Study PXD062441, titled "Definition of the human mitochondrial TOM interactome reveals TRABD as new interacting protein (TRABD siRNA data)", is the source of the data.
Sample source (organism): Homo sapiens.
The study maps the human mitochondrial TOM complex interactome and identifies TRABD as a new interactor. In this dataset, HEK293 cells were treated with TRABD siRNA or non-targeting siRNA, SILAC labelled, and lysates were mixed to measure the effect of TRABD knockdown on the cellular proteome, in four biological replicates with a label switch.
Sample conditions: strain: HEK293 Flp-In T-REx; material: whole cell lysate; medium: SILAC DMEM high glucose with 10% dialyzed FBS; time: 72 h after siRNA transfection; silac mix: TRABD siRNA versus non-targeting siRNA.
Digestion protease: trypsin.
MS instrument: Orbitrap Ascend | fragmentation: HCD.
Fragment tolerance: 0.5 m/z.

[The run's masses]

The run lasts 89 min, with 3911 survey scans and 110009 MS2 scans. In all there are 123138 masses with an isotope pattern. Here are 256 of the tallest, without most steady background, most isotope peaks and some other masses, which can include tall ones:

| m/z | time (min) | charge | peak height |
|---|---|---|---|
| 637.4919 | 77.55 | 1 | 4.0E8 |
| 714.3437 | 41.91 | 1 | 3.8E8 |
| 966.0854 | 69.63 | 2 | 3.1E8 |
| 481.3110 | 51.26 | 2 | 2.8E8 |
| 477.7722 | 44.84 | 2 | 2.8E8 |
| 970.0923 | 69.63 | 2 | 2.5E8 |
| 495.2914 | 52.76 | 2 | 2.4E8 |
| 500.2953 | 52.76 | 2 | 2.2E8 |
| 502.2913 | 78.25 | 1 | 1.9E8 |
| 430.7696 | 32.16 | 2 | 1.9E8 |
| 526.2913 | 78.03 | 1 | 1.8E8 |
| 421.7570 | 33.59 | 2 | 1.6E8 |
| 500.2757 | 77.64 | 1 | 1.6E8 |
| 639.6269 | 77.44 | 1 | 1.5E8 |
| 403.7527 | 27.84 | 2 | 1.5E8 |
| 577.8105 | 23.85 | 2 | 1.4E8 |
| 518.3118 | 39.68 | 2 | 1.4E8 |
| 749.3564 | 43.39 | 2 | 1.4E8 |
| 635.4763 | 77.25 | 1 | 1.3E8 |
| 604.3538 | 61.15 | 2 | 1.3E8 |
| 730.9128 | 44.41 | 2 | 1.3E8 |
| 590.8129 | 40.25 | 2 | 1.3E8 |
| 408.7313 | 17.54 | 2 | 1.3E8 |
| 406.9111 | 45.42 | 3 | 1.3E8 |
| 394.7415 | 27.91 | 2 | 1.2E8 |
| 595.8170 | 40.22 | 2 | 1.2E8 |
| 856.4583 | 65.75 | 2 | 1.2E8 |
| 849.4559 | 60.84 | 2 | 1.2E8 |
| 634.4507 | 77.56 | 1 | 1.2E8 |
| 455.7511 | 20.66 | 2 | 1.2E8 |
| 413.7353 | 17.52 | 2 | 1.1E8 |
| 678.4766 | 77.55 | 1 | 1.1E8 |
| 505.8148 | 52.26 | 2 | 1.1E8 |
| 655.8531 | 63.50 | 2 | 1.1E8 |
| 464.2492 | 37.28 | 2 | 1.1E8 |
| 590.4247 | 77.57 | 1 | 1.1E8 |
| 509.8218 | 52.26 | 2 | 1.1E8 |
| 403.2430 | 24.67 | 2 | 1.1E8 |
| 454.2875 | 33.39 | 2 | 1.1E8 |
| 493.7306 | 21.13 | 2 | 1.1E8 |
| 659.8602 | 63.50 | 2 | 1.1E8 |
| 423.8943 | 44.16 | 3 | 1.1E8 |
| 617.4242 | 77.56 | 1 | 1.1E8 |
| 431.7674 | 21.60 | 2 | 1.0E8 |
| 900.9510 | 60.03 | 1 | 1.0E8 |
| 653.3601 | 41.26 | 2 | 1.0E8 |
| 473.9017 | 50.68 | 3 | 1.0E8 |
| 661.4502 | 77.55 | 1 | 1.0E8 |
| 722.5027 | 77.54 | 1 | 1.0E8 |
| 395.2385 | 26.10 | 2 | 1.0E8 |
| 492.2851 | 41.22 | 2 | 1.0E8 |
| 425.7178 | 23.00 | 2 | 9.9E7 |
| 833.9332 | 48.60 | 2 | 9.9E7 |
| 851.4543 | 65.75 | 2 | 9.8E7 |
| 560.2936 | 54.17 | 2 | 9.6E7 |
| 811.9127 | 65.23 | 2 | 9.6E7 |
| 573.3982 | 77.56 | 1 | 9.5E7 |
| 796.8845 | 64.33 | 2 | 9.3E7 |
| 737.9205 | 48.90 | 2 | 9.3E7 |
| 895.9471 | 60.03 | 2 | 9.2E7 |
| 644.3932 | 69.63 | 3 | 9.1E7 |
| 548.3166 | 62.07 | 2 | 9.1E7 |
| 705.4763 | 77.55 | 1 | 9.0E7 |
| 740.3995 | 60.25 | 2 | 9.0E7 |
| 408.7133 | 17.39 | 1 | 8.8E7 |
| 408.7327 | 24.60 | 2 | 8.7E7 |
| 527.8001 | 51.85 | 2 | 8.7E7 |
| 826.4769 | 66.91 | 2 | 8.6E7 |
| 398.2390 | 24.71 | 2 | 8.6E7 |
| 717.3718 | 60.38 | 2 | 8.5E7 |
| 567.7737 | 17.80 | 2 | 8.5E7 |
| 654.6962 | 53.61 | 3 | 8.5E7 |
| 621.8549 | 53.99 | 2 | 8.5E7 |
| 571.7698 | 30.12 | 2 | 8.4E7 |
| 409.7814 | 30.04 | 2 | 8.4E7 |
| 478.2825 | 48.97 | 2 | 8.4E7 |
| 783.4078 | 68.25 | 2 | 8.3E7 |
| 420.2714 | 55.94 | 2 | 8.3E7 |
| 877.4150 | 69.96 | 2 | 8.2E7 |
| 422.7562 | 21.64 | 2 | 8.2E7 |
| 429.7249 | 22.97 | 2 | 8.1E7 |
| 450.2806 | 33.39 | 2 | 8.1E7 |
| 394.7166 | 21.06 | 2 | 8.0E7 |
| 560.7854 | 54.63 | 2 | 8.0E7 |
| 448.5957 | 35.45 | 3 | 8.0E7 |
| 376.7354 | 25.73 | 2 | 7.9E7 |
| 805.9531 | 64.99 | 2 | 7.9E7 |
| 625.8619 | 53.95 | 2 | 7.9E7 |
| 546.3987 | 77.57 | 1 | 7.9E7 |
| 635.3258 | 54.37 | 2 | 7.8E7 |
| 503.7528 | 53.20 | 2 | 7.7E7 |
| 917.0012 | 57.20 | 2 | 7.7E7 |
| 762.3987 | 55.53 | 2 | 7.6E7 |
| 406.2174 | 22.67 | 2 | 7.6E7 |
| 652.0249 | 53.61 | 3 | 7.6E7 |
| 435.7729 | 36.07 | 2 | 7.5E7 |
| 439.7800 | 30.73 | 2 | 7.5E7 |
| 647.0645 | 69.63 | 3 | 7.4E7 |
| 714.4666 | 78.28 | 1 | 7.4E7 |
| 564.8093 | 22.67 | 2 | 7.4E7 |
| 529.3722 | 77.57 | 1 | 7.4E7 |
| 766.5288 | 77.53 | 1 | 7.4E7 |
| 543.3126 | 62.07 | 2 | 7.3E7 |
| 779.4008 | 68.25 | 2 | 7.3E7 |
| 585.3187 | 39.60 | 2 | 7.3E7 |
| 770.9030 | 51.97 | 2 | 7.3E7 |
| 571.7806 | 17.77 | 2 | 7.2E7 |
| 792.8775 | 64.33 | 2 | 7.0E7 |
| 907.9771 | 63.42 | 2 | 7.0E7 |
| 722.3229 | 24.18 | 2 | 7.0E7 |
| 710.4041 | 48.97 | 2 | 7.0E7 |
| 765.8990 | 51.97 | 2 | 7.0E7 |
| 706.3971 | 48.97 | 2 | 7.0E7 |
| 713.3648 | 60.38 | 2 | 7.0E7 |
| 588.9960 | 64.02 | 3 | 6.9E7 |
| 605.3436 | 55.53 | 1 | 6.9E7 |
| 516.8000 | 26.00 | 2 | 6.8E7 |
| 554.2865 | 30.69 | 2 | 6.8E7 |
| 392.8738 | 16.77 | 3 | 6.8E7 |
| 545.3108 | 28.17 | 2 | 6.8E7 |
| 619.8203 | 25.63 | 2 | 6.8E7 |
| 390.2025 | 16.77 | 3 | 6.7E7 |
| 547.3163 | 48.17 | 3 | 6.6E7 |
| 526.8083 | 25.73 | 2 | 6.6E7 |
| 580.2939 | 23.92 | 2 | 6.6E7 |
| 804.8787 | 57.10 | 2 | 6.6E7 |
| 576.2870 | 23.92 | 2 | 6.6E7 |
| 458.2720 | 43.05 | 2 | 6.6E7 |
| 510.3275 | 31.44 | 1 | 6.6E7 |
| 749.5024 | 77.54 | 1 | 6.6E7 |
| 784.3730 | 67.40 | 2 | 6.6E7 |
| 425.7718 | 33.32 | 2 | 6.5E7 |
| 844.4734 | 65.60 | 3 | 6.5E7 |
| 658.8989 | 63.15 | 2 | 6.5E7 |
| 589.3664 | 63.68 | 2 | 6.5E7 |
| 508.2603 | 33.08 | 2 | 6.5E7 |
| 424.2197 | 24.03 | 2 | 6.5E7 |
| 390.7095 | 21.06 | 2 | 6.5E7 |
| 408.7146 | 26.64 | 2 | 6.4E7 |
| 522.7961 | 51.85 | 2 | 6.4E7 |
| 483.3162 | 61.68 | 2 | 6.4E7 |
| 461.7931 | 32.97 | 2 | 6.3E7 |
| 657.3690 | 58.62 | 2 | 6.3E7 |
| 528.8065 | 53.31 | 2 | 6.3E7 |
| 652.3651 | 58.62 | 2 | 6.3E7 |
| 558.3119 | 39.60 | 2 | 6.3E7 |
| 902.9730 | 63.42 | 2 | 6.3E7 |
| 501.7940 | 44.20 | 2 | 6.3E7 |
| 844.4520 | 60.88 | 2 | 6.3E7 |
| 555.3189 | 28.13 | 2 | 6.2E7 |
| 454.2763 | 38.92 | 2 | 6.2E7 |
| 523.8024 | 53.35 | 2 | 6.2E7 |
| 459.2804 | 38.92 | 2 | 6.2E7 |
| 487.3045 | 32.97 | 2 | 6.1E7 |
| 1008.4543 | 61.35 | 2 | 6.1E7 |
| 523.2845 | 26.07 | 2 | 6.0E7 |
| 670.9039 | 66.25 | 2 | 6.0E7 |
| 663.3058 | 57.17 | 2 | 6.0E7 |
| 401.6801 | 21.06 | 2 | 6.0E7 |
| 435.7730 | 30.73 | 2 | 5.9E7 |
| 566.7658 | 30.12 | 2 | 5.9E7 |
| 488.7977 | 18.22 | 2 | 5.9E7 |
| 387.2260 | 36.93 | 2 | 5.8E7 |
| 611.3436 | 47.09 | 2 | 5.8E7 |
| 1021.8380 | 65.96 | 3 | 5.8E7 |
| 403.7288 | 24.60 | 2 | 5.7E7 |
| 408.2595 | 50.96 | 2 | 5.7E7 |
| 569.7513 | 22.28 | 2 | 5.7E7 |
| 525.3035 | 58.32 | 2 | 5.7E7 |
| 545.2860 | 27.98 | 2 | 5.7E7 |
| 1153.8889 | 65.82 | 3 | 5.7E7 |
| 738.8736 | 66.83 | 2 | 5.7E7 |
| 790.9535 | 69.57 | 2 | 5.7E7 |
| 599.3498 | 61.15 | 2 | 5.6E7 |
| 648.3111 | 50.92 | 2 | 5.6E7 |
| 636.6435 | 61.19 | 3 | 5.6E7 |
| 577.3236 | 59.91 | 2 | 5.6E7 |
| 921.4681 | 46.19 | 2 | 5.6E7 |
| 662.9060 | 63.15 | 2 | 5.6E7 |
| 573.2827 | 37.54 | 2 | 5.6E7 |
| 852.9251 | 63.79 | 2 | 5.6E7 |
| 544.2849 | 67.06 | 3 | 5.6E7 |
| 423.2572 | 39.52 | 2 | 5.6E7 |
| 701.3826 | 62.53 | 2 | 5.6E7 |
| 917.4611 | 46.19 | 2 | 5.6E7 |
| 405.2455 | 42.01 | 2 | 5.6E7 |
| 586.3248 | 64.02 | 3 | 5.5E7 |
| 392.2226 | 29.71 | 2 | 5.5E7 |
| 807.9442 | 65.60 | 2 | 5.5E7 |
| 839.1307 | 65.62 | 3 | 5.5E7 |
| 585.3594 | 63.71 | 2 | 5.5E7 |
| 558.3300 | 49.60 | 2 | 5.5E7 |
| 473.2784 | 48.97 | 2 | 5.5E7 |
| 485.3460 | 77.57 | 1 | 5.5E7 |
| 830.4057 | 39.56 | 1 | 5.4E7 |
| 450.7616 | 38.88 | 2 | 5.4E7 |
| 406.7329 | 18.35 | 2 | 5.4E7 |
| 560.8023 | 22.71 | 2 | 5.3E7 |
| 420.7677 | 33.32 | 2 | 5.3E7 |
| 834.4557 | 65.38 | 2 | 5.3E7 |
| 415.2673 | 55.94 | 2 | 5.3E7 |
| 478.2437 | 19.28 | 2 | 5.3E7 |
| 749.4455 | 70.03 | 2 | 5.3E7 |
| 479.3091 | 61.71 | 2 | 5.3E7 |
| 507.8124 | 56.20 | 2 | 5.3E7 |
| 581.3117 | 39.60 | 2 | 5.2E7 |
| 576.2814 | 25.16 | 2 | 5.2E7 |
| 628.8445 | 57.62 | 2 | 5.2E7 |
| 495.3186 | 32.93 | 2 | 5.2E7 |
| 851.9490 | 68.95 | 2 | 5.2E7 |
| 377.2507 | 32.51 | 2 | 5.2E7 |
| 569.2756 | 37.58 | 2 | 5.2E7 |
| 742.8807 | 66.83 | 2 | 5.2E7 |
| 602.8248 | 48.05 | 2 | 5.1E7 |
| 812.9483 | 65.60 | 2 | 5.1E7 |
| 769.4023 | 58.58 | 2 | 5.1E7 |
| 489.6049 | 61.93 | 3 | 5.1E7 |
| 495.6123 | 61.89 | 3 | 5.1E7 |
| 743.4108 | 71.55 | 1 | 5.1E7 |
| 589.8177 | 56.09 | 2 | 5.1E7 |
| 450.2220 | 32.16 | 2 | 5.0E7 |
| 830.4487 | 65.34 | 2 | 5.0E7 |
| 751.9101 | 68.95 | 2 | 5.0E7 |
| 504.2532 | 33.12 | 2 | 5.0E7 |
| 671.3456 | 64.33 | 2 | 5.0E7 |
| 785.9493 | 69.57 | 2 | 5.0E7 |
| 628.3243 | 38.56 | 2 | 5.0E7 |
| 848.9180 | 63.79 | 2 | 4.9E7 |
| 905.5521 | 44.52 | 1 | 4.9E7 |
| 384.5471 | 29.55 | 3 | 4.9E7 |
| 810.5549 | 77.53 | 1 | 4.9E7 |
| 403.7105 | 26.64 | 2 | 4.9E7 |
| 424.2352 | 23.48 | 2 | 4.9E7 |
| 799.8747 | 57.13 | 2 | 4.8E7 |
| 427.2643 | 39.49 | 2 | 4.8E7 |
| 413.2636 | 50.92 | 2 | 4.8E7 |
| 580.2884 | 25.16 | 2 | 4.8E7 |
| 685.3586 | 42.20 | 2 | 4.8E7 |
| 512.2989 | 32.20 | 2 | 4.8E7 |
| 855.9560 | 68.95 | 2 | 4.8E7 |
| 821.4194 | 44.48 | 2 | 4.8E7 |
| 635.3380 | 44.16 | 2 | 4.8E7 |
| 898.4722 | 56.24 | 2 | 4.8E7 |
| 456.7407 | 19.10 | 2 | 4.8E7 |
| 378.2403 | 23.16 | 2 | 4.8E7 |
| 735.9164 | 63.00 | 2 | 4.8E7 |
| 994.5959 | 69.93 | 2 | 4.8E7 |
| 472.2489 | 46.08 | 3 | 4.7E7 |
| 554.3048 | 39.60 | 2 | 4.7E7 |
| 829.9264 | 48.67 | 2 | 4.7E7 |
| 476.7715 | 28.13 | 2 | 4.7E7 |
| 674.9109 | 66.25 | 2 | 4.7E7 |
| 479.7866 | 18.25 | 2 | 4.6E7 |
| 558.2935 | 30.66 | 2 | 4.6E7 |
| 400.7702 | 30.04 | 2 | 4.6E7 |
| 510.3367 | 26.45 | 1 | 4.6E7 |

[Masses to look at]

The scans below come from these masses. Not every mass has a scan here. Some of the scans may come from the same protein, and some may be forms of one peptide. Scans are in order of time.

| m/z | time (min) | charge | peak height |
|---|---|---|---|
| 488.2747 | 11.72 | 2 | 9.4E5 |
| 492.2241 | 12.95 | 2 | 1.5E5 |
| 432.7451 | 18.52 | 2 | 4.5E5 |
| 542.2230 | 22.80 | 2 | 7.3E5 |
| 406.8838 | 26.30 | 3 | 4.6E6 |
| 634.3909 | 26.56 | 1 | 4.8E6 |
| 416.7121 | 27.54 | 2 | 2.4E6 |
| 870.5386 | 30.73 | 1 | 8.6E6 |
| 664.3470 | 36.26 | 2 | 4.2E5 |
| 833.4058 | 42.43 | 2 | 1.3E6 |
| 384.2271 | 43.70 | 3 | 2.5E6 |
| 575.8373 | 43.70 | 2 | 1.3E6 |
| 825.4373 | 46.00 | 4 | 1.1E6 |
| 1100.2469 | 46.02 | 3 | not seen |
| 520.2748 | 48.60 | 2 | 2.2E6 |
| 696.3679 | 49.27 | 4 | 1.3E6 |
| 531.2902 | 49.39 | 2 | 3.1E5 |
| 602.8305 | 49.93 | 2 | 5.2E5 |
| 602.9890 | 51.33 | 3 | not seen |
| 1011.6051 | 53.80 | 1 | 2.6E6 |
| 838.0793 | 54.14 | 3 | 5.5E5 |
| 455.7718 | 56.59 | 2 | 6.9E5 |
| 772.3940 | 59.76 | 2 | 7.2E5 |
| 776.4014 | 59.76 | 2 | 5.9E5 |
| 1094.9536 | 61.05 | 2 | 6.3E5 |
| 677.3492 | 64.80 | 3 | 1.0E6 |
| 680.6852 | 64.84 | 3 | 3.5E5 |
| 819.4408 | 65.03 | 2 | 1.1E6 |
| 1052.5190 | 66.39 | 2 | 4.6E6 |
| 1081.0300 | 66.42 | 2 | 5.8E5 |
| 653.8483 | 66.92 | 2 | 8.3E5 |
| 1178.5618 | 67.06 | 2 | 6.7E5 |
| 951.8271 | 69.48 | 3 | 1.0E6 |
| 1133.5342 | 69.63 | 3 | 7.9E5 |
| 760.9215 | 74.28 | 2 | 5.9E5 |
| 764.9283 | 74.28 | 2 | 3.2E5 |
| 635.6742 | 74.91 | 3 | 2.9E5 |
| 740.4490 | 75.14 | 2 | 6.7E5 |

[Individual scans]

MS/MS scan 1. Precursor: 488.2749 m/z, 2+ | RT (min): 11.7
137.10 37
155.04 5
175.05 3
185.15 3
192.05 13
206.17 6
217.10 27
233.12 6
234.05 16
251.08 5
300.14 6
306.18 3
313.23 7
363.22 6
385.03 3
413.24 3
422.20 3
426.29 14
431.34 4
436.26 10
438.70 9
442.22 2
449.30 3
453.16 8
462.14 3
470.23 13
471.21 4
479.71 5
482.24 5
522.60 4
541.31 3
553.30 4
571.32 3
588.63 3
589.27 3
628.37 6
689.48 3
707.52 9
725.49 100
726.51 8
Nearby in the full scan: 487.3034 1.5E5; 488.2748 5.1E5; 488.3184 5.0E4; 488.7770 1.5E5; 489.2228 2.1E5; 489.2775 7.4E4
Explained peaks:
155.04	y1 +K[Label:13C(6)15N(2)]
313.23	y3 +GT
426.29	y4 +L
541.31	y5 +D
628.37	y6 +S
725.49	y7 +P
363.22	y7²⁺
431.34	y8²⁺ +K[Label:13C(6)15N(2)]
251.08	b2 +NK[Label:13C(6)15N(2)]
137.10	y1-H2O
233.12	b2-H2O
234.05	b2-NH3
726.51	y7 isotope
Hits:
1. NK[Label:13C(6)15N(2)]PSDLGTK[Label:13C(6)15N(2)] 0.99

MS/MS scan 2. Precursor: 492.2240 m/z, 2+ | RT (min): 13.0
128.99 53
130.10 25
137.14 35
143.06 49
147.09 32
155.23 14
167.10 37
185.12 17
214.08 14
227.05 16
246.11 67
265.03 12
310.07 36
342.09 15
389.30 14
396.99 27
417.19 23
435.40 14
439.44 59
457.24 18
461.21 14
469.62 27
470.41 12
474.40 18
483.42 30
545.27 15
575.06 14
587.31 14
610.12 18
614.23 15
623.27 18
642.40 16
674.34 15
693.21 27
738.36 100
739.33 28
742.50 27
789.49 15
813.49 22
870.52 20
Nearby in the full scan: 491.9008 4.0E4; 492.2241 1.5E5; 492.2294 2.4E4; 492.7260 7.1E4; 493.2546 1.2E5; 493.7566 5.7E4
Explained peaks:
147.09	y1 +K
246.11	y2 +V
587.31	y5 +PED
674.34	y6 +S
789.49	y7 +D
310.07	b2 +H[Carbamidomethyl]D
396.99	b3 +S
623.27	b5 +PE
738.36	b6 +D
128.99	y1-H2O
167.10	a1
483.42	precursor-H2O²⁺
739.33	b6 isotope
Hits:
1. H[Carbamidomethyl]DSPEDVK 0.50
2. [Carbamidomethyl]-HDSPEDVK 0.40
These differ only in where the modification sits.

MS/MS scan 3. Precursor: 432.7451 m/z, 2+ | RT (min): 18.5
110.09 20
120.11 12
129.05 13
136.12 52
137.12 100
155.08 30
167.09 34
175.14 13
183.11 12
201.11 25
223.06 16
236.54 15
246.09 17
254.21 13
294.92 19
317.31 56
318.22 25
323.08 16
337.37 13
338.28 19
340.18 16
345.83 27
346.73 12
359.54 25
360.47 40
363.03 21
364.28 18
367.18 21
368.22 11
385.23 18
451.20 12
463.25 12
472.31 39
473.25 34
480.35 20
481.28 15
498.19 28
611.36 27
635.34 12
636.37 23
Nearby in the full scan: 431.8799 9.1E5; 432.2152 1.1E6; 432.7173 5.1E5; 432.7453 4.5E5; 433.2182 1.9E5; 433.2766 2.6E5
Explained peaks:
155.08	y1 +K[Label:13C(6)15N(2)]
254.21	y2 +V
480.35	y4 +LL
385.23	b3 +C[Carbamidomethyl]SH
498.19	b4 +L
611.36	b5 +L
137.12	y1-H2O
367.18	y3 or b3-H2O
110.09	immonium H
Hits:
1. C[Carbamidomethyl]SHLLVK[Label:13C(6)15N(2)] 0.95

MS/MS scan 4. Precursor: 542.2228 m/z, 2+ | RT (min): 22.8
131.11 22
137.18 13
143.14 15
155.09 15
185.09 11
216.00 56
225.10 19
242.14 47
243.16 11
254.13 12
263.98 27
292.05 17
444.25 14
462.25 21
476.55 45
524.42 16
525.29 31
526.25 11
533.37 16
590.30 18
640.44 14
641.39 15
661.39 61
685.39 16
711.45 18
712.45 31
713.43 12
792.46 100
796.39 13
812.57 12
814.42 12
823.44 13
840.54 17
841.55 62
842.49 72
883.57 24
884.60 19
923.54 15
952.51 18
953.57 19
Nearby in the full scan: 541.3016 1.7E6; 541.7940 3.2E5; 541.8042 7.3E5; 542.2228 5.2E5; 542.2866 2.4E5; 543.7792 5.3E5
Explained peaks:
185.09	y1 +R[Label:13C(6)15N(4)]
462.25	y3 +YN
590.30	y4 +Q
661.39	y5 +A
792.46	y6 +M
923.54	y7 +M
292.05	b2 +C[Carbamidomethyl]M
444.25	y3-H2O
263.98	a2
533.37	precursor-H2O²⁺
Hits:
1. C[Carbamidomethyl]MMAQYNR[Label:13C(6)15N(4)] 0.99

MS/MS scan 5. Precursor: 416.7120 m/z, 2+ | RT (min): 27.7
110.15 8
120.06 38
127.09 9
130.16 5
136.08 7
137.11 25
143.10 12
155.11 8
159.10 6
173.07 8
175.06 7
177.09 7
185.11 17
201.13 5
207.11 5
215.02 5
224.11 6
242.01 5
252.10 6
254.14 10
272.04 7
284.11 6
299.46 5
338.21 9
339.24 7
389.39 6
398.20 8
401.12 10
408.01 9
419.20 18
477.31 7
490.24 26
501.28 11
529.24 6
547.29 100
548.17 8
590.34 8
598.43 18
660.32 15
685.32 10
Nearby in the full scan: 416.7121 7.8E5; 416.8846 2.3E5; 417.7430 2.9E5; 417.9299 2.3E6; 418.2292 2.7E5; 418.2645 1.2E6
Explained peaks:
185.11	y1 +R[Label:13C(6)15N(4)]
272.04	y2 +S
419.20	y3 +F
490.24	y4 +A
547.29	y5 +G
660.32	y6 +L
173.07	b2 +GD
254.14	y2-H2O
401.12	y3-H2O
529.24	y5-H2O
155.11	b2-H2O
408.01	precursor-H2O²⁺
120.06	immonium F
548.17	y5 isotope
Hits:
1. GDLGAFSR[Label:13C(6)15N(4)] 0.99

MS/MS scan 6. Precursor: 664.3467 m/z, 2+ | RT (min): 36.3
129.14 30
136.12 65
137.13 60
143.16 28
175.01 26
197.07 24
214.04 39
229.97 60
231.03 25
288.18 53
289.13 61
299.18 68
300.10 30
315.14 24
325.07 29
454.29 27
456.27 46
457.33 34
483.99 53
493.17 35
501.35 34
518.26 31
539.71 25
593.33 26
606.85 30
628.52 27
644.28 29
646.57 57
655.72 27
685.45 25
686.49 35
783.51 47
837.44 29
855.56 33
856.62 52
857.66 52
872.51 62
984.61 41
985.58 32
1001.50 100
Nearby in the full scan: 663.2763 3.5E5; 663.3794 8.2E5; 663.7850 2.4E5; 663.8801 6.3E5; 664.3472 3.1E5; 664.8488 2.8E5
Explained peaks:
872.51	y7
1001.50	y8 +E
501.35	y8²⁺
593.33	y10²⁺ +AL
143.16	b2 +AA
214.04	b3 +A
456.27	b5 +LE
197.07	b3-NH3
136.12	immonium Y
Hits:
1. AAALEAMK[Label:13C(6)15N(2)]DYTK[Label:13C(6)15N(2)] 0.60

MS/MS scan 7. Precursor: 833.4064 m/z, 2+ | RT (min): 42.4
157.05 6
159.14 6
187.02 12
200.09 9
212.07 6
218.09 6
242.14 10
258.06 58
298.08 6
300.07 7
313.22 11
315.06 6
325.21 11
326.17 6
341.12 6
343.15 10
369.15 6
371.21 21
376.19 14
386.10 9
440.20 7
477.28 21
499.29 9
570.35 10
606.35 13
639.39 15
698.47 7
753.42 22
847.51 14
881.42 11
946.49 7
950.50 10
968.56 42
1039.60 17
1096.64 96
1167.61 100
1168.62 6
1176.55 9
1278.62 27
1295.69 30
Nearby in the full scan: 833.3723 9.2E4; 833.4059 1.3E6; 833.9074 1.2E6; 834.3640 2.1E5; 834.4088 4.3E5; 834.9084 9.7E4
Explained peaks:
218.09	y2 +AK
376.19	y4 +SA
477.28	y5 +T
606.35	y6 +E
753.42	y7 +F
881.42	y8 +Q
968.56	y9 +S
1039.60	y10 +A
1096.64	y11 +G
1167.61	y12 +A
1295.69	y13 +Q
187.02	b2 +AD
258.06	b3 +A
371.21	b4 +L
499.29	b5 +Q
570.35	b6 +A
698.47	b8 +GA
200.09	y2-H2O
950.50	y9-H2O
1278.62	y13-NH3
639.39	y13-H2O²⁺
159.14	a2
343.15	a4
1168.62	y12 isotope
Hits:
1. ADALQAGASQFETSAAK 0.99

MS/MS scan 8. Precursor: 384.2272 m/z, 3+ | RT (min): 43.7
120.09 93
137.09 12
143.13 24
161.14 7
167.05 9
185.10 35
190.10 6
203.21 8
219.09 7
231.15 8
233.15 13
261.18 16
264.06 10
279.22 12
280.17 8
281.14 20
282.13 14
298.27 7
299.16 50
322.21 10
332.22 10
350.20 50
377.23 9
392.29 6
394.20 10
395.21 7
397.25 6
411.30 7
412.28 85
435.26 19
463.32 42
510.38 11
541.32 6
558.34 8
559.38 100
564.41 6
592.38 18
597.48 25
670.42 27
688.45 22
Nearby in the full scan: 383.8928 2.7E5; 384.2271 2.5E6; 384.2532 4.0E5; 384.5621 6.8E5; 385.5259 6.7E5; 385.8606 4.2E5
Explained peaks:
185.10	y1 +R[Label:13C(6)15N(4)]
299.16	y2 +N
412.28	y3 +L
559.38	y4 +F
688.45	y5 +E
279.22	b3 +K[Label:13C(6)15N(2)]AA
350.20	b4 +A
463.32	b5 +L
592.38	b6 +E
281.14	y2-H2O
394.20	y3-H2O
541.32	y4-H2O
670.42	y5-H2O
392.29	y6-H2O²⁺
190.10	b2-H2O
261.18	b3-H2O
332.22	b4-H2O
322.21	a4
120.09	immonium F
Hits:
1. K[Label:13C(6)15N(2)]AAALEFLNR[Label:13C(6)15N(4)] 0.99

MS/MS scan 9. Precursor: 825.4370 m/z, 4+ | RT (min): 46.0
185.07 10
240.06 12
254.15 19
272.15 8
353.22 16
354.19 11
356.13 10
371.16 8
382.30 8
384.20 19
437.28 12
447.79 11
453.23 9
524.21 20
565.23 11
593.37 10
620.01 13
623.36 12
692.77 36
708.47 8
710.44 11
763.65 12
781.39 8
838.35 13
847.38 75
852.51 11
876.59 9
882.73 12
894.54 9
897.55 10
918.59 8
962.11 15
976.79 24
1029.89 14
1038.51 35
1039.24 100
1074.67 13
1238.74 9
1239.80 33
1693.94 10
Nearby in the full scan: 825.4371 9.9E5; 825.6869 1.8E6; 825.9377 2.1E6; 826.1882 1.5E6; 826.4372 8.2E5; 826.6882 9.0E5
Explained peaks:
1239.80	y11
1693.94	y17
847.38	y17²⁺
918.59	y19²⁺ +AA
962.11	y20²⁺ +S
1039.24	y22²⁺ +PG
1074.67	y23²⁺ +A
1238.74	y27²⁺
185.07	b2 +LA
272.15	b3 +S
371.16	b4 +V
894.54	b11
447.79	b11²⁺
382.30	y3-NH3
254.15	b3-H2O
353.22	b4-H2O
876.59	b11-H2O
763.65	y15²⁺ or y25-H2O³⁺
882.73	y18²⁺ or y29³⁺
Hits:
1. LASVPAGGAVAVSAAPGSAAPAAGSAPAAAEEK[Label:13C(6)15N(2)]K[Label:13C(6)15N(2)]DEK[Label:13C(6)15N(2)] 0.90

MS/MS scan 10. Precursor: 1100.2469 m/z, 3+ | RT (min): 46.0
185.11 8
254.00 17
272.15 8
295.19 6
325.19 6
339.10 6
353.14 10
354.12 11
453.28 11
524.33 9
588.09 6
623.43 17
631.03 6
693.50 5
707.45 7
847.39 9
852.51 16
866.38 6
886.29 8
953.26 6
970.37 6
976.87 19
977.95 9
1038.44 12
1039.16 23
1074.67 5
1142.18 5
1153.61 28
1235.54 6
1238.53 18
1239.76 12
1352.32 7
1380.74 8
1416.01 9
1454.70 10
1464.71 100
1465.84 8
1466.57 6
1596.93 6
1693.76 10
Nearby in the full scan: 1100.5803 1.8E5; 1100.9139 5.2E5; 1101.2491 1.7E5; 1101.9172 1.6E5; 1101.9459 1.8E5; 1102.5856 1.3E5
Same neutral mass as scan 9, at another charge and at about the same time. Recurring here: scan 9's b2, b3, y17, y17²⁺, y23²⁺ and y27²⁺.
Explained peaks:
1454.70	y14
1596.93	y16 +AA
1693.76	y17 +P
847.39	y17²⁺
1074.67	y23²⁺
1153.61	y25²⁺ +SA
1238.53	y27²⁺ +AV
1352.32	y30²⁺ +GAV
1416.01	y32²⁺ +AG
1464.71	y33²⁺ +P
976.87	y33³⁺
185.11	b2 +LA
272.15	b3 +S
353.14	b4-H2O
1039.16	y22²⁺ or y35³⁺
Hits:
1. LASVPAGGAVAVSAAPGSAAPAAGSAPAAAEEK[Label:13C(6)15N(2)]K[Label:13C(6)15N(2)]DEK[Label:13C(6)15N(2)] 0.90

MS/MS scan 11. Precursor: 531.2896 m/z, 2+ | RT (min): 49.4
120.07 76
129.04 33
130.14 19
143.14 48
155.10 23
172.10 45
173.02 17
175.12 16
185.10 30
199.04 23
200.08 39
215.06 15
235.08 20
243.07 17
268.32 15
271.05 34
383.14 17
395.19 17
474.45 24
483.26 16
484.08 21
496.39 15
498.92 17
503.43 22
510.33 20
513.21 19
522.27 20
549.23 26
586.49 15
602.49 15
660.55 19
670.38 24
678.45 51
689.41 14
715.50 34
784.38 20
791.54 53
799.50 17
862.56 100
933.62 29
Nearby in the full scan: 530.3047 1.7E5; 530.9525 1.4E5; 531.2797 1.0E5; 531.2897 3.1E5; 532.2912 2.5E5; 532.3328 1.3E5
Explained peaks:
175.12	y1 +R
549.23	y4 +FLN
678.45	y5 +E
791.54	y6 +L
862.56	y7 +A
933.62	y8 +A
129.04	b1 +[Carbamidomethyl]-A
200.08	b2 +A
271.05	b3 +A
513.21	b5 +LE
172.10	a2
243.07	a3
522.27	precursor-H2O²⁺
120.07	immonium F
Hits:
1. [Carbamidomethyl]-AAALEFLNR 0.85

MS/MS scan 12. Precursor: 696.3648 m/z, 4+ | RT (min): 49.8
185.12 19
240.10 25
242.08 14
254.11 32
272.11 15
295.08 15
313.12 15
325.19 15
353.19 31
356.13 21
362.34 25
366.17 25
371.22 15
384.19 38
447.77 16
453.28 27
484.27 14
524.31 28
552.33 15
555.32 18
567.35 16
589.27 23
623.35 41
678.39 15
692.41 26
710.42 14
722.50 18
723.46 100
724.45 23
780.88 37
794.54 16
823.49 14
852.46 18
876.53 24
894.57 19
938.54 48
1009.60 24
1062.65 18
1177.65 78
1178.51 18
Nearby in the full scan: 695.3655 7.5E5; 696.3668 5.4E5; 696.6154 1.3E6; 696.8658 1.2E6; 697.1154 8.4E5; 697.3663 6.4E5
Relative to scan 10, this peptide measures about 516.29 Da lighter. Shared peaks include that scan's b2 and b3. Shifted by that mass, divided by the ion's charge: that scan's y14 to 938.54 (y10 here), y17 to 1177.65 (y13 here), y17²⁺ to 589.27 (y13²⁺ here).
Explained peaks:
484.27	y4
555.32	y5 +A
723.46	y7 +PA
362.34	y7²⁺
794.54	y8 +A
938.54	y10 +GS
1009.60	y11 +A
1177.65	y13 +PA
589.27	y13²⁺
780.88	y18²⁺
185.12	b2 +LA
272.11	b3 +S
371.22	b4 +V
823.49	b10
894.57	b11 +A
447.77	b11²⁺
254.11	b3-H2O
353.19	b4-H2O
876.53	b11-H2O
1062.65	b13-H2O or y12-H2O
1178.51	y13 isotope
Hits:
1. LASVPAGGAVAVSAAPGSAAPAAGSAPAAAEEK[Label:13C(6)15N(2)] 0.90

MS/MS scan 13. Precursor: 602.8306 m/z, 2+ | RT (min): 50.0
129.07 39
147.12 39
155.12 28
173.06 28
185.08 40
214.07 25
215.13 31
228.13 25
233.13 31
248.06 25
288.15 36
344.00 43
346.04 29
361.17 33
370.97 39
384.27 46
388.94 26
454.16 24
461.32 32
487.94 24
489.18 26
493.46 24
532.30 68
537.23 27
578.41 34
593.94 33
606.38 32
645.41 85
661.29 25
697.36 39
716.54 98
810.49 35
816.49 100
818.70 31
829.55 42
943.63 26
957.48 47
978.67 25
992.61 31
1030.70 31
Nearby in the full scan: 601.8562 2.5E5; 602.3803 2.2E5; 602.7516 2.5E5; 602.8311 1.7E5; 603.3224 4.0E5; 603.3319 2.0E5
Explained peaks:
185.08	y1 +R[Label:13C(6)15N(4)]
461.32	y3 +LY
532.30	y4 +A
645.41	y5 +L
716.54	y6 +A
829.55	y7 +L
943.63	y8 +N
1030.70	y9 +S
489.18	b5
147.12	a2
593.94	precursor-H2O²⁺
Hits:
1. SSSNLALALYR[Label:13C(6)15N(4)] 0.99

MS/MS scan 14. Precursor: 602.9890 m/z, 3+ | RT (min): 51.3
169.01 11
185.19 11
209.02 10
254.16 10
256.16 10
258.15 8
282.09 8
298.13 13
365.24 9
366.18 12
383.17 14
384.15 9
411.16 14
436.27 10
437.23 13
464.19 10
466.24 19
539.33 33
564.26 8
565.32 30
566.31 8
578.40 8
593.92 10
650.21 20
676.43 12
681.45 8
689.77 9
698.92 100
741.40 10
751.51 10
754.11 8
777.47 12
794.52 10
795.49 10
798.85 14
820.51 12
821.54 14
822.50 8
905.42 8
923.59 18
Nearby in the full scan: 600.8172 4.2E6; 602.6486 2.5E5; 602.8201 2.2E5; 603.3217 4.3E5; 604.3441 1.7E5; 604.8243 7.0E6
Explained peaks:
185.19	y1 +R[Label:13C(6)15N(4)]
539.33	y4 +PPC[Carbamidomethyl]
777.47	y6 +TH
905.42	y7 +Q
698.92	y12²⁺
798.85	y14²⁺ +AE
565.32	y15³⁺ +P
282.09	b3 +LPA
411.16	b4 +E
254.16	a3
676.43	b7 or y5
Hits:
1. LPAEPPALLQTHPPC[Carbamidomethyl]R[Label:13C(6)15N(4)] 0.99

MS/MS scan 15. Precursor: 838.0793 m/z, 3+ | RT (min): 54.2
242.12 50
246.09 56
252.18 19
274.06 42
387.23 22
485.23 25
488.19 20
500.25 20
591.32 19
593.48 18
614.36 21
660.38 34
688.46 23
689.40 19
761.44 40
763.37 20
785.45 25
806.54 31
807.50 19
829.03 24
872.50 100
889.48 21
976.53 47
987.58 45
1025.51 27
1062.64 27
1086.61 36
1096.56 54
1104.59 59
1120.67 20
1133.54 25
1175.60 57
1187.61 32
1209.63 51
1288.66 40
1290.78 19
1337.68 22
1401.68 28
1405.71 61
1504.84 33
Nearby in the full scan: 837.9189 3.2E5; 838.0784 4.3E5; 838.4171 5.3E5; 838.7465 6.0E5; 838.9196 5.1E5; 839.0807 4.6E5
Explained peaks:
485.23	y5
614.36	y6 +E
761.44	y7 +F
889.48	y8 +Q
976.53	y9 +S
1104.59	y11 +GA
1175.60	y12 +A
1025.51	b9
1096.56	b10 +A
1209.63	b11 +L
1337.68	b12 +Q
872.50	y8-NH3
1086.61	y11-H2O
660.38	b12-H2O²⁺
Hits:
1. LSELDDR[Label:13C(6)15N(4)]ADALQAGASQFETSAAK[Label:13C(6)15N(2)] 0.90

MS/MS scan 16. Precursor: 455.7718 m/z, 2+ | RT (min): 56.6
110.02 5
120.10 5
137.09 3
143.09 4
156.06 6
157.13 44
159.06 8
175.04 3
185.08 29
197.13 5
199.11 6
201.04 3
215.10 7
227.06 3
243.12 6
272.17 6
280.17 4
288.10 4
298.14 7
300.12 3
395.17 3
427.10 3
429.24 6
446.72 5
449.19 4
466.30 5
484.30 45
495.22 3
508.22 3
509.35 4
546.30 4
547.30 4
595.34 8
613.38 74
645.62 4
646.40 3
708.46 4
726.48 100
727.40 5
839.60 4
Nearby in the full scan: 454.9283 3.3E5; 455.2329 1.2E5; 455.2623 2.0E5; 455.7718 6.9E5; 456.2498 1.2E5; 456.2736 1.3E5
Explained peaks:
484.30	y3 +WIR[Label:13C(6)15N(4)]
613.38	y4 +E
726.48	y5 +I
839.60	y6 +L
466.30	y3-H2O
157.13	a2
185.08	y1 or b2
595.34	b5-H2O or y4-H2O
159.06	immonium W
727.40	y5 isotope
Hits:
1. ALIEWIR[Label:13C(6)15N(4)] 0.99

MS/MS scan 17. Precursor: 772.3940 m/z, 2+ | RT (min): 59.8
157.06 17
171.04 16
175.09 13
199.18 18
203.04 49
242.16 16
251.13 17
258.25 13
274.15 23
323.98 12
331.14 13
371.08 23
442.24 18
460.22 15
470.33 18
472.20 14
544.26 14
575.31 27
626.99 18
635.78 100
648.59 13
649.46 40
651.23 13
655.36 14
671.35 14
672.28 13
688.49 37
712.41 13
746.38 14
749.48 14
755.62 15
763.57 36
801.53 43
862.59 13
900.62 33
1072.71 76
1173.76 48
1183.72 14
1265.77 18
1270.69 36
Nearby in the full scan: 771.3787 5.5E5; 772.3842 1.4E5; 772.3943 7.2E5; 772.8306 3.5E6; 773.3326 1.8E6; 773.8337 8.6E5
Explained peaks:
331.14	y3 +ALK
460.22	y4 +E
575.31	y5 +D
688.49	y6 +L
801.53	y7 +L
900.62	y8 +V
1072.71	y10 +GD
1173.76	y11 +T
1270.69	y12 +P
635.78	y12²⁺
203.04	b2 +SD
274.15	b3 +A
371.08	b4 +P
472.20	b5 +T
242.16	y2-H2O
626.99	y12-H2O²⁺
175.09	a2
671.35	y6-NH3 or y13²⁺
763.57	precursor-H2O²⁺
Hits:
1. SDAPTGDVLLDEALK 0.99

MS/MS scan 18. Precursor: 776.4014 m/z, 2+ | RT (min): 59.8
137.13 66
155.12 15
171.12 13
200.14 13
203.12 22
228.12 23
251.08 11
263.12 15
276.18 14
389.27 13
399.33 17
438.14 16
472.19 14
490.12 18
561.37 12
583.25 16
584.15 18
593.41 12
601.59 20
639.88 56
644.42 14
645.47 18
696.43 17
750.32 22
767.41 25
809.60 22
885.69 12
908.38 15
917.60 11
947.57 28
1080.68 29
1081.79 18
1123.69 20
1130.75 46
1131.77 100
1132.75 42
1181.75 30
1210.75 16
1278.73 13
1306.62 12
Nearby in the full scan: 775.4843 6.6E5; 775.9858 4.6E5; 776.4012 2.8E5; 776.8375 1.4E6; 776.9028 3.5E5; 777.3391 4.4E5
Relative to scan 17, the neutral mass is about 8.01 Da heavier. Shared peaks include scan 17's b2 and b5. Shifted by that mass: scan 17's y5 to 583.25, y6 to 696.43, y7 to 809.60, y8 to 908.38, y10 to 1080.68.
Explained peaks:
155.12	y1 +K[Label:13C(6)15N(2)]
583.25	y5
696.43	y6 +L
809.60	y7 +L
908.38	y8 +V
1080.68	y10 +GD
1181.75	y11 +T
1278.73	y12 +P
639.88	y12²⁺
203.12	b2 +SD
472.19	b5 +APT
644.42	b7 +GD
137.13	y1-H2O
251.08	y2-NH3
767.41	precursor-H2O²⁺
1081.79	y10 isotope
Hits:
1. SDAPTGDVLLDEALK[Label:13C(6)15N(2)] 0.99

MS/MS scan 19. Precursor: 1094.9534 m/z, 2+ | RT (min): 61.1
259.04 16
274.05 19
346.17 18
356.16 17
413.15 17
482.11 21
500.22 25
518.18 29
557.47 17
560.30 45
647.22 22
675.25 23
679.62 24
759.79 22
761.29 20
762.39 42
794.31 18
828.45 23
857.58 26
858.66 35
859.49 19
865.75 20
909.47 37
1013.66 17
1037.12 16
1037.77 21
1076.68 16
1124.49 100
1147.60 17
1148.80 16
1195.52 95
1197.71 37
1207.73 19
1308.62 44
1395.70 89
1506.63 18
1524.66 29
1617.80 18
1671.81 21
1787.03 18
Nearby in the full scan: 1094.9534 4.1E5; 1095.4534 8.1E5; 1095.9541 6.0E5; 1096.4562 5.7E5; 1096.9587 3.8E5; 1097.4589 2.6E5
Explained peaks:
560.30	y5
675.25	y6 +D
762.39	y7 +S
909.47	y8 +F
1124.49	y10 +SQ
1195.52	y11 +A
1308.62	y12 +L
1395.70	y13 +S
1524.66	y14 +E
1671.81	y15 +F
274.05	b3 +SGE
518.18	b5 +ED
794.31	b7 +FE
1506.63	y14-H2O
500.22	b5-H2O
647.22	b6-H2O
Hits:
1. SGEEDFESLASQFSDC[Carbamidomethyl]SSAK[Label:13C(6)15N(2)] 0.99

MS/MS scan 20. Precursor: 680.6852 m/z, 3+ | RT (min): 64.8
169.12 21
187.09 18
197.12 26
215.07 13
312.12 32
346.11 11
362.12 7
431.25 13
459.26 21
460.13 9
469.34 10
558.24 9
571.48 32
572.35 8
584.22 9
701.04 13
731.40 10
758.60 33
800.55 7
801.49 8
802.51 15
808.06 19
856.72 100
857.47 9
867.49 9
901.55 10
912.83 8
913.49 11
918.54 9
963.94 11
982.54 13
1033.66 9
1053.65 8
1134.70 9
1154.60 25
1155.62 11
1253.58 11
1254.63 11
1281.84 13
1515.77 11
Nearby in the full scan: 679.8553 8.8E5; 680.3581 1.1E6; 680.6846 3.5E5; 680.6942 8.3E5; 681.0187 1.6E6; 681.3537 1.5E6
Explained peaks:
918.54	y8
1033.66	y9 +D
1134.70	y10 +T
1281.84	y11 +F
758.60	b15²⁺
901.55	y8-NH3
802.51	y15-H2O²⁺
731.40	a8 or y13-NH3²⁺
Hits:
1. TGEMSGPVFTDSGIHIILR[Label:13C(6)15N(4)] 0.70

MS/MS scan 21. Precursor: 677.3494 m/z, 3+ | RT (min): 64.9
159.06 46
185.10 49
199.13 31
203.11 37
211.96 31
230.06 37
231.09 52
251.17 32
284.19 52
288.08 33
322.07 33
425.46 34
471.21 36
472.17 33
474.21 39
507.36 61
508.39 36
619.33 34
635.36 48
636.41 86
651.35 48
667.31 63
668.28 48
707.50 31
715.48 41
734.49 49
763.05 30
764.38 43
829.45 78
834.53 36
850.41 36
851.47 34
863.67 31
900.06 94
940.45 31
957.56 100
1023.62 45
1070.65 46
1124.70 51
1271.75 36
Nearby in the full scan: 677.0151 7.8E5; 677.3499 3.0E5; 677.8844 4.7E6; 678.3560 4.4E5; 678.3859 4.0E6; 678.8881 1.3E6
Explained peaks:
651.35	y5
764.38	y6 +I
1023.62	y9 +DSG
1124.70	y10 +T
1271.75	y11 +F
636.41	y11²⁺
734.49	y13²⁺ +PV
763.05	y14²⁺ +G
159.06	b2 +TG
288.08	b3 +E
Hits:
1. TGEMSGPVFTDSGIHIILR 0.99

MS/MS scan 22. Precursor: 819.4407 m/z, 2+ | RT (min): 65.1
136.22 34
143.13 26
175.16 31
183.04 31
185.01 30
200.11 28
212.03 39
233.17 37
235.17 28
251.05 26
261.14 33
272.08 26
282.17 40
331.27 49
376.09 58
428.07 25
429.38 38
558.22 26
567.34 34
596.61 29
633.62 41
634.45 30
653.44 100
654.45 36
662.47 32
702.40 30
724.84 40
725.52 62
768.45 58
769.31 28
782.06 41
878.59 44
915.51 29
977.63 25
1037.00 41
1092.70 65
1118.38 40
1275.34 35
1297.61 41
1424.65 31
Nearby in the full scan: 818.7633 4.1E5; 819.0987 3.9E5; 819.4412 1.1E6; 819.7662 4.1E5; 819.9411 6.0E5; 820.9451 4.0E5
Explained peaks:
185.01	y1 +R[Label:13C(6)15N(4)]
282.17	y2 +P
662.47	y6
878.59	y8 +SE
977.63	y9 +V
1092.70	y10 +D
143.13	a2
Hits:
1. IGDFIDVSEGPLIPR[Label:13C(6)15N(4)] 0.90

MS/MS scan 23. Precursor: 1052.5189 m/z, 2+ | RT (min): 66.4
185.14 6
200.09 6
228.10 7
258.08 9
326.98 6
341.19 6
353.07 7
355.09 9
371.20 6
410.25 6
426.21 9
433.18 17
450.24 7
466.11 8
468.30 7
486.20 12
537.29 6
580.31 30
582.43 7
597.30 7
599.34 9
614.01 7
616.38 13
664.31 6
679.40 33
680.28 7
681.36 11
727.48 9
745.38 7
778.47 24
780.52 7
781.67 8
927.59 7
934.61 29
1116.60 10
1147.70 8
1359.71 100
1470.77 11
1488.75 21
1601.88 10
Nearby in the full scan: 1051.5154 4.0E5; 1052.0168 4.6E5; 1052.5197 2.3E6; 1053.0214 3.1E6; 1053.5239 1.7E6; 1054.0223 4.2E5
Explained peaks:
433.18	y4
580.31	y5 +F
679.40	y6 +V
778.47	y7 +V
934.61	y9 +GV
1147.70	y11 +NV
1359.71	y13 +PD
1488.75	y14 +E
1601.88	y15 +L
616.38	b6
745.38	b7 +E
1470.77	y14-H2O
258.08	b3-H2O
371.20	b4-H2O
486.20	b5-NH3
599.34	b6-NH3
727.48	b7-H2O
680.28	y6 isotope
Hits:
1. GMSLNLEPDNVGVVVFGNDK 0.90

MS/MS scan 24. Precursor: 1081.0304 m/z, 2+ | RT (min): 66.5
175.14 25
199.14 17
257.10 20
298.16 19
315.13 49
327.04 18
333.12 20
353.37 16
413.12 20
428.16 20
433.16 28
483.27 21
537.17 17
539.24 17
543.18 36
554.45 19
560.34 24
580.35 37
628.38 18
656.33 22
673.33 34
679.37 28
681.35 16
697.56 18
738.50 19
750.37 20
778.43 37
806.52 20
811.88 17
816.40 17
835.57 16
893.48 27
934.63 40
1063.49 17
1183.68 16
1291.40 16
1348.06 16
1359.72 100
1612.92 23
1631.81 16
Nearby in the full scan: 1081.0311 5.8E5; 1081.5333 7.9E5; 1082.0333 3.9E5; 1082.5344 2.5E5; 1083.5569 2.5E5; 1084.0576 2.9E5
Explained peaks:
433.16	y4
580.35	y5 +F
679.37	y6 +V
778.43	y7 +V
934.63	y9 +GV
1359.72	y13
333.12	b3 +[Carbamidomethyl]-GMS
560.34	b5 +LN
673.33	b6 +L
315.13	b3-H2O
428.16	b4-H2O
543.18	b5-NH3
656.33	b6-NH3
Hits:
1. [Carbamidomethyl]-GMSLNLEPDNVGVVVFGNDK 0.30
2. GM[Carbamidomethyl]SLNLEPDNVGVVVFGNDK 0.05
These differ only in where the modification sits.

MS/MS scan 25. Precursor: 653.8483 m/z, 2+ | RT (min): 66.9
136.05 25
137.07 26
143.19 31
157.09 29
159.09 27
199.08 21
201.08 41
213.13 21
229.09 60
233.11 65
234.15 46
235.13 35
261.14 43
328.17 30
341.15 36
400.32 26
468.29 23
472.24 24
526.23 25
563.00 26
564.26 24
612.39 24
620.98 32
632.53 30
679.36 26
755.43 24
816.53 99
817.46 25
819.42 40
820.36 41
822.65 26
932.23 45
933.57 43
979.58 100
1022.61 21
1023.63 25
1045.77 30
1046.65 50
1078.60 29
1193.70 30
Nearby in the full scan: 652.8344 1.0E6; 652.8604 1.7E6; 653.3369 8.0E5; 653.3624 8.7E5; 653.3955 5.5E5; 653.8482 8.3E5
Explained peaks:
341.15	y2 +WK[Label:13C(6)15N(2)]
612.39	y5 +SAL
816.53	y7 +GF
979.58	y8 +Y
1078.60	y9 +V
1193.70	y10 +D
229.09	b2 +ID
328.17	b3 +V
137.07	y1-H2O
201.08	a2
136.05	immonium Y
159.09	immonium W
817.46	y7 isotope
Hits:
1. IDVYGFSALWK[Label:13C(6)15N(2)] 0.99

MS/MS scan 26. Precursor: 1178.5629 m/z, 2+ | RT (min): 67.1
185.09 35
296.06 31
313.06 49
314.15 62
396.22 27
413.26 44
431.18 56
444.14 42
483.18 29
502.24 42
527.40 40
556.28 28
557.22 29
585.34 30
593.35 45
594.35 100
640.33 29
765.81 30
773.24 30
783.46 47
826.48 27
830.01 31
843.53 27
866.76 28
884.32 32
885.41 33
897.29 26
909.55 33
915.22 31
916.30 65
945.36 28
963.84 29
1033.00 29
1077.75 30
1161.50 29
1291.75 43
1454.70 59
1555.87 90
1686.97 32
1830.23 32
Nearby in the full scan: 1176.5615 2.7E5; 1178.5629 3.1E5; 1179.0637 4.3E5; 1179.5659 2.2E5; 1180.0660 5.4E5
Explained peaks:
431.18	y3 +FEK[Label:13C(6)15N(2)]
594.35	y4 +Y
963.84	y8
1077.75	y9 +N
1291.75	y11 +IT
1454.70	y12 +Y
1555.87	y13 +T
1686.97	y14 +M
556.28	b5
945.36	y8-H2O
783.46	b7-H2O
884.32	b8-H2O
885.41	b8-NH3
773.24	a7
1161.50	b10-NH3 or y10-NH3
Hits:
1. ELDPTNMTYITNQAAVYFEK[Label:13C(6)15N(2)] 0.90

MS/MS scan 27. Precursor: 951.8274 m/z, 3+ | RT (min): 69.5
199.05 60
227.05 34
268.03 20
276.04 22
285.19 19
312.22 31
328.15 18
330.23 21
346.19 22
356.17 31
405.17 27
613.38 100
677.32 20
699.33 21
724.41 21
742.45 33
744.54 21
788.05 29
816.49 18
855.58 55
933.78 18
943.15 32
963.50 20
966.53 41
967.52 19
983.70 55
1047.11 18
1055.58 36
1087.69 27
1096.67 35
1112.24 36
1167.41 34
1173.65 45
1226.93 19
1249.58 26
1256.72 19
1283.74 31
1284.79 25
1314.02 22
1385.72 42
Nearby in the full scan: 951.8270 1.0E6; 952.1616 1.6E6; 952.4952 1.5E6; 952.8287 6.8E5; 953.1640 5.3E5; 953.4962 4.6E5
Explained peaks:
613.38	y5
742.45	y6 +E
855.58	y7 +L
983.70	y8 +Q
1096.67	y9 +I
1256.72	y10 +C[Carbamidomethyl]
1385.72	y11 +E
963.50	y15²⁺
1055.58	y17²⁺ +AL
1112.24	y18²⁺ +L
1249.58	y20²⁺ +FQ
1314.02	y21²⁺ +E
227.05	b2 +LL
356.17	b3 +E
744.54	b6 +FQL
724.41	y6-H2O
966.53	y8-NH3
199.05	a2
328.15	a3
967.52	y8-NH3 isotope
Hits:
1. LLEFQLALK[Label:13C(6)15N(2)]DC[Carbamidomethyl]EEC[Carbamidomethyl]IQLEPTFIK[Label:13C(6)15N(2)] 0.99

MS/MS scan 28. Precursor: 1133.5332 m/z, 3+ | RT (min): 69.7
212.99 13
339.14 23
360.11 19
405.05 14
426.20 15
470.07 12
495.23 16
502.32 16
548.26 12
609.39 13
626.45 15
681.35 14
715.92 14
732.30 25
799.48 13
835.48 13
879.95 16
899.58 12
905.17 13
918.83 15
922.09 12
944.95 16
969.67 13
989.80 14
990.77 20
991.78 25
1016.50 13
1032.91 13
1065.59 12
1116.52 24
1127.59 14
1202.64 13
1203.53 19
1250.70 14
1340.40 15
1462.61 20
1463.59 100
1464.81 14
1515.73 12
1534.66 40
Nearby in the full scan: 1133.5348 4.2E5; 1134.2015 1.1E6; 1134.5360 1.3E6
Explained peaks:
495.23	y3 +YFR[Label:13C(6)15N(4)]
681.35	y5 +GE
1116.52	y9
1203.53	y10 +S
1463.59	y12 +PY
732.30	y12²⁺
1534.66	y13 +A
835.48	b8
1250.70	b13 or b24²⁺
1127.59	precursor-H2O³⁺
Hits:
1. YTIVVSATASDAAPLQYLAPYSGC[Carbamidomethyl]SMGEYFR[Label:13C(6)15N(4)] 0.90

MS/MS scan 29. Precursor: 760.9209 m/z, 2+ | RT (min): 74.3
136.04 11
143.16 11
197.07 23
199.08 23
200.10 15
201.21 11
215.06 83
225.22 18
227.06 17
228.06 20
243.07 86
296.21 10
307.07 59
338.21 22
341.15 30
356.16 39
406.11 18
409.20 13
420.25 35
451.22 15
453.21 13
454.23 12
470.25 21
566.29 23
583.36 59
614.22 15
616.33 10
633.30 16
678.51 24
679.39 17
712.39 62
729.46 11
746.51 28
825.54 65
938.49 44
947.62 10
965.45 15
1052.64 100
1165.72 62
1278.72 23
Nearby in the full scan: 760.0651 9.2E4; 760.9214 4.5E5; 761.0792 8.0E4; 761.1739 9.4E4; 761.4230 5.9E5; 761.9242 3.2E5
Explained peaks:
307.07	y2 +C[Carbamidomethyl]K
420.25	y3 +L
712.39	y5 +EY
825.54	y6 +I
938.49	y7 +L
470.25	y7²⁺
1052.64	y8 +N
1165.72	y9 +L
1278.72	y10 +L
243.07	b2 +EL
356.16	b3 +L
225.22	b2-H2O
338.21	b3-H2O
451.22	b4-H2O
678.51	b6-H2O
215.06	a2
566.29	b5-NH3 or y4-NH3
583.36	y4 or b5
136.04	immonium Y
Hits:
1. ELLLNLIEYLC[Carbamidomethyl]K 0.99

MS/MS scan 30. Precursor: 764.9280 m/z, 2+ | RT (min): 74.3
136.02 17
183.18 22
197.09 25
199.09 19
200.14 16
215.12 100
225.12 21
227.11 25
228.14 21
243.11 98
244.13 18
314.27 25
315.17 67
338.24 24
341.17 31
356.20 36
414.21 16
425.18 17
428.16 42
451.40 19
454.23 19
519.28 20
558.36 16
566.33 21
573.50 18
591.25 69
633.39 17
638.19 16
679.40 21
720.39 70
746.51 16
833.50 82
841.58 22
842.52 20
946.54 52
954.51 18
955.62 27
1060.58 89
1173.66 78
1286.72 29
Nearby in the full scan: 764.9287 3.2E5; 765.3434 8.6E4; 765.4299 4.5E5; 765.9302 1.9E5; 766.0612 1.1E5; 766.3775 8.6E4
Against scan 29, this peptide measures about 8.01 Da heavier. The peaks in common include that scan's b2 and b3. Shifted by that mass: scan 29's y2 to 315.17, y3 to 428.16, y5 to 720.39, y6 to 833.50, y7 to 946.54.
Explained peaks:
315.17	y2 +C[Carbamidomethyl]K[Label:13C(6)15N(2)]
428.16	y3 +L
591.25	y4 +Y
720.39	y5 +E
833.50	y6 +I
946.54	y7 +L
1060.58	y8 +N
1173.66	y9 +L
1286.72	y10 +L
243.11	b2 +EL
356.20	b3 +L
225.12	b2-H2O
338.24	b3-H2O
451.40	b4-H2O
566.33	b5-NH3
679.40	b6-NH3
215.12	a2
136.02	immonium Y
Hits:
1. ELLLNLIEYLC[Carbamidomethyl]K[Label:13C(6)15N(2)] 0.99

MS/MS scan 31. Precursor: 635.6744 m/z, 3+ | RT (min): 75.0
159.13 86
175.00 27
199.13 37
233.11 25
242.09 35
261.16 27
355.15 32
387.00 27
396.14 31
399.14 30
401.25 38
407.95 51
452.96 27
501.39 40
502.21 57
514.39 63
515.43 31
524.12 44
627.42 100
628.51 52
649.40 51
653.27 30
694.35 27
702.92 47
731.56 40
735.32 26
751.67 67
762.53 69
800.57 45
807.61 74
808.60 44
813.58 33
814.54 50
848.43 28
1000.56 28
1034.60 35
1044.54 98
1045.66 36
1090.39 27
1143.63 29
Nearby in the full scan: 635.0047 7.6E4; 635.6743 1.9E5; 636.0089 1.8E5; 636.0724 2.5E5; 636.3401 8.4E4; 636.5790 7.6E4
Explained peaks:
242.09	y2 +SK[Label:13C(6)15N(2)]
355.15	y3 +L
502.21	y4 +F
649.40	y5 +F
762.53	y6 +L
524.12	b4
800.57	b6 +IY
1044.54	b8 +ED
1143.63	b9 +V
1045.66	b8 isotope
Hits:
1. DR[Label:13C(6)15N(4)]LEIYEDVLFFLSK[Label:13C(6)15N(2)] 0.99

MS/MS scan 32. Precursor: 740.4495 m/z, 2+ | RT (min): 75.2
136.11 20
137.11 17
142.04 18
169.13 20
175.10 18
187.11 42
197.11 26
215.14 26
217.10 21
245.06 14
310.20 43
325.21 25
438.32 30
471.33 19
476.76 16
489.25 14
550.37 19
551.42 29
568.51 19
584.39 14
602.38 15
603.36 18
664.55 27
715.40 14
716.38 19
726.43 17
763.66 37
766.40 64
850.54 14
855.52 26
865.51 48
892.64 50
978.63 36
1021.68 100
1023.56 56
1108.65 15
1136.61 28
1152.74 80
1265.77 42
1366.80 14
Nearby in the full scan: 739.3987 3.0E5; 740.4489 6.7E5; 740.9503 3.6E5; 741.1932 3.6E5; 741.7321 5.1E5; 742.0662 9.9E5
Explained peaks:
325.21	y3 +GLK[Label:13C(6)15N(2)]
438.32	y4 +L
551.42	y5 +L
664.55	y6 +L
763.66	y7 +V
892.64	y8 +E
1021.68	y9 +E
1152.74	y10 +M
1265.77	y11 +L
1366.80	y12 +T
215.14	b2 +LT
197.11	b2-H2O
310.20	b3-H2O
187.11	a2
Hits:
1. LTLMEEVLLLGLK[Label:13C(6)15N(2)] 0.99

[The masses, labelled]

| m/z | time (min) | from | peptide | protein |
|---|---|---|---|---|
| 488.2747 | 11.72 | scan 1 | NK[Label:13C(6)15N(2)]PSDLGTK[Label:13C(6)15N(2)] | STIP1 |
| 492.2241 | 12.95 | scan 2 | H[Carbamidomethyl]DSPEDVK (site uncertain) | STIP1 |
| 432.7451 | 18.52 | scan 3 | C[Carbamidomethyl]SHLLVK[Label:13C(6)15N(2)] | PIN1 |
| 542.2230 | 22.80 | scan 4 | C[Carbamidomethyl]MMAQYNR[Label:13C(6)15N(4)] | STIP1 |
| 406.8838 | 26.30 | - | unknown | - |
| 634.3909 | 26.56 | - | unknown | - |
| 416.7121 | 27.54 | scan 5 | GDLGAFSR[Label:13C(6)15N(4)] | PIN1 |
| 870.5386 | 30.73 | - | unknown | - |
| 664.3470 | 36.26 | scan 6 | AAALEAMK[Label:13C(6)15N(2)]DYTK[Label:13C(6)15N(2)] (uncertain) | STIP1, if the peptide is right |
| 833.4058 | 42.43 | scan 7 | ADALQAGASQFETSAAK | VAMP3 (or a close relative) |
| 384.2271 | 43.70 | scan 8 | K[Label:13C(6)15N(2)]AAALEFLNR[Label:13C(6)15N(4)] | STIP1 |
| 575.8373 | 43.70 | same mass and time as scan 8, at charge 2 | K[Label:13C(6)15N(2)]AAALEFLNR[Label:13C(6)15N(4)] | STIP1 |
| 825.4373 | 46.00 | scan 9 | LASVPAGGAVAVSAAPGSAAPAAGSAPAAAEEK[Label:13C(6)15N(2)]K[Label:13C(6)15N(2)]DEK[Label:13C(6)15N(2)] | RPLP2 |
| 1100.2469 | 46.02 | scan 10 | LASVPAGGAVAVSAAPGSAAPAAGSAPAAAEEK[Label:13C(6)15N(2)]K[Label:13C(6)15N(2)]DEK[Label:13C(6)15N(2)] | RPLP2 |
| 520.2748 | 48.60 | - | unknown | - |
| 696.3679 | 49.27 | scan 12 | LASVPAGGAVAVSAAPGSAAPAAGSAPAAAEEK[Label:13C(6)15N(2)] | RPLP2 |
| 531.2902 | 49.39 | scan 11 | [Carbamidomethyl]-AAALEFLNR | STIP1 |
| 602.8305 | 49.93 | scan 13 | SSSNLALALYR[Label:13C(6)15N(4)] | CPD |
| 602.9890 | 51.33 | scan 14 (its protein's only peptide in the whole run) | LPAEPPALLQTHPPC[Carbamidomethyl]R[Label:13C(6)15N(4)] | AKAP1 (rests on one peptide) |
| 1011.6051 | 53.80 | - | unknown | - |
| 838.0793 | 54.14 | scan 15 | LSELDDR[Label:13C(6)15N(4)]ADALQAGASQFETSAAK[Label:13C(6)15N(2)] | VAMP3 (or a close relative) |
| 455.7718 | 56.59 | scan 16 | ALIEWIR[Label:13C(6)15N(4)] | CPD |
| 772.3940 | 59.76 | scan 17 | SDAPTGDVLLDEALK | GOLPH3 |
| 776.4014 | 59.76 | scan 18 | SDAPTGDVLLDEALK[Label:13C(6)15N(2)] | GOLPH3 |
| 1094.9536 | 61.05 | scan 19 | SGEEDFESLASQFSDC[Carbamidomethyl]SSAK[Label:13C(6)15N(2)] | PIN1 |
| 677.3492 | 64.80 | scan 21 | TGEMSGPVFTDSGIHIILR | PIN1 |
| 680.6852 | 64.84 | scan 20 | TGEMSGPVFTDSGIHIILR[Label:13C(6)15N(4)] (uncertain) | PIN1, if the peptide is right |
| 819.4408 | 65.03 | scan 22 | IGDFIDVSEGPLIPR[Label:13C(6)15N(4)] | MRPL39 |
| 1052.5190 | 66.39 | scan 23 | GMSLNLEPDNVGVVVFGNDK | ATP5F1A |
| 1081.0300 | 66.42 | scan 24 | [Carbamidomethyl]-GMSLNLEPDNVGVVVFGNDK (only a guess) | ATP5F1A, if the peptide is right |
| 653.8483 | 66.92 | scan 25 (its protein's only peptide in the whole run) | IDVYGFSALWK[Label:13C(6)15N(2)] | PEF1 (rests on one peptide) |
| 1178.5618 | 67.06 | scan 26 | ELDPTNMTYITNQAAVYFEK[Label:13C(6)15N(2)] | STIP1 |
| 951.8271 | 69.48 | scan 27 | LLEFQLALK[Label:13C(6)15N(2)]DC[Carbamidomethyl]EEC[Carbamidomethyl]IQLEPTFIK[Label:13C(6)15N(2)] | STIP1 |
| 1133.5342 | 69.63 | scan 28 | YTIVVSATASDAAPLQYLAPYSGC[Carbamidomethyl]SMGEYFR[Label:13C(6)15N(4)] | ATP5F1A |
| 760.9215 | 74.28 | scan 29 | ELLLNLIEYLC[Carbamidomethyl]K | CPD |
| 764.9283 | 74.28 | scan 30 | ELLLNLIEYLC[Carbamidomethyl]K[Label:13C(6)15N(2)] | CPD |
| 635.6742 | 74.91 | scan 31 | DR[Label:13C(6)15N(4)]LEIYEDVLFFLSK[Label:13C(6)15N(2)] | PRPF40A |
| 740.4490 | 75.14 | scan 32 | LTLMEEVLLLGLK[Label:13C(6)15N(2)] | GOLPH3 (or a close relative) |

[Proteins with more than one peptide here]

- Scans 1, 2, 4, 8, 11, 26 and 27: 7 peptides of Stress-induced-phosphoprotein 1 (STIP1, P31948). These scans cover residues 78-87, 161-169, 253-272, 407-429 and 471-486 of its 543 residues. Scan 6 may belong here too.
- Scans 3, 5, 19 and 21: 4 peptides of Peptidyl-prolyl cis-trans isomerase NIMA-interacting 1 (PIN1, Q13526). These scans cover residues 57-63, 98-117, 120-127 and 143-161 of its 163 residues. Scan 20 may belong here too.
- Scans 7 and 15: 2 peptides of Vesicle-associated membrane protein 3 (VAMP3, Q15836). These scans cover residues 43-66 of its 100 residues. Each could also come from a close relative.
- Scans 9, 10 and 12: 2 peptides of Large ribosomal subunit protein P2 (RPLP2, P05387). These scans cover residues 62-98 of its 115 residues.
- Scans 13, 16, 29 and 30: 3 peptides of Carboxypeptidase D (CPD, O75976). These scans cover residues 240-246, 572-583 and 922-932 of its 1380 residues.
- Scans 17, 18 and 32: 2 peptides of Golgi phosphoprotein 3 (GOLPH3, Q9H4A6). These scans cover residues 60-72 and 124-138 of its 298 residues. 1 of the peptides could also come from a close relative.
- Scans 23 and 28: 2 peptides of ATP synthase F(1) complex subunit alpha, mitochondrial (ATP5F1A, P25705). These scans cover residues 104-123 and 271-301 of its 553 residues. Scan 24 may belong here too.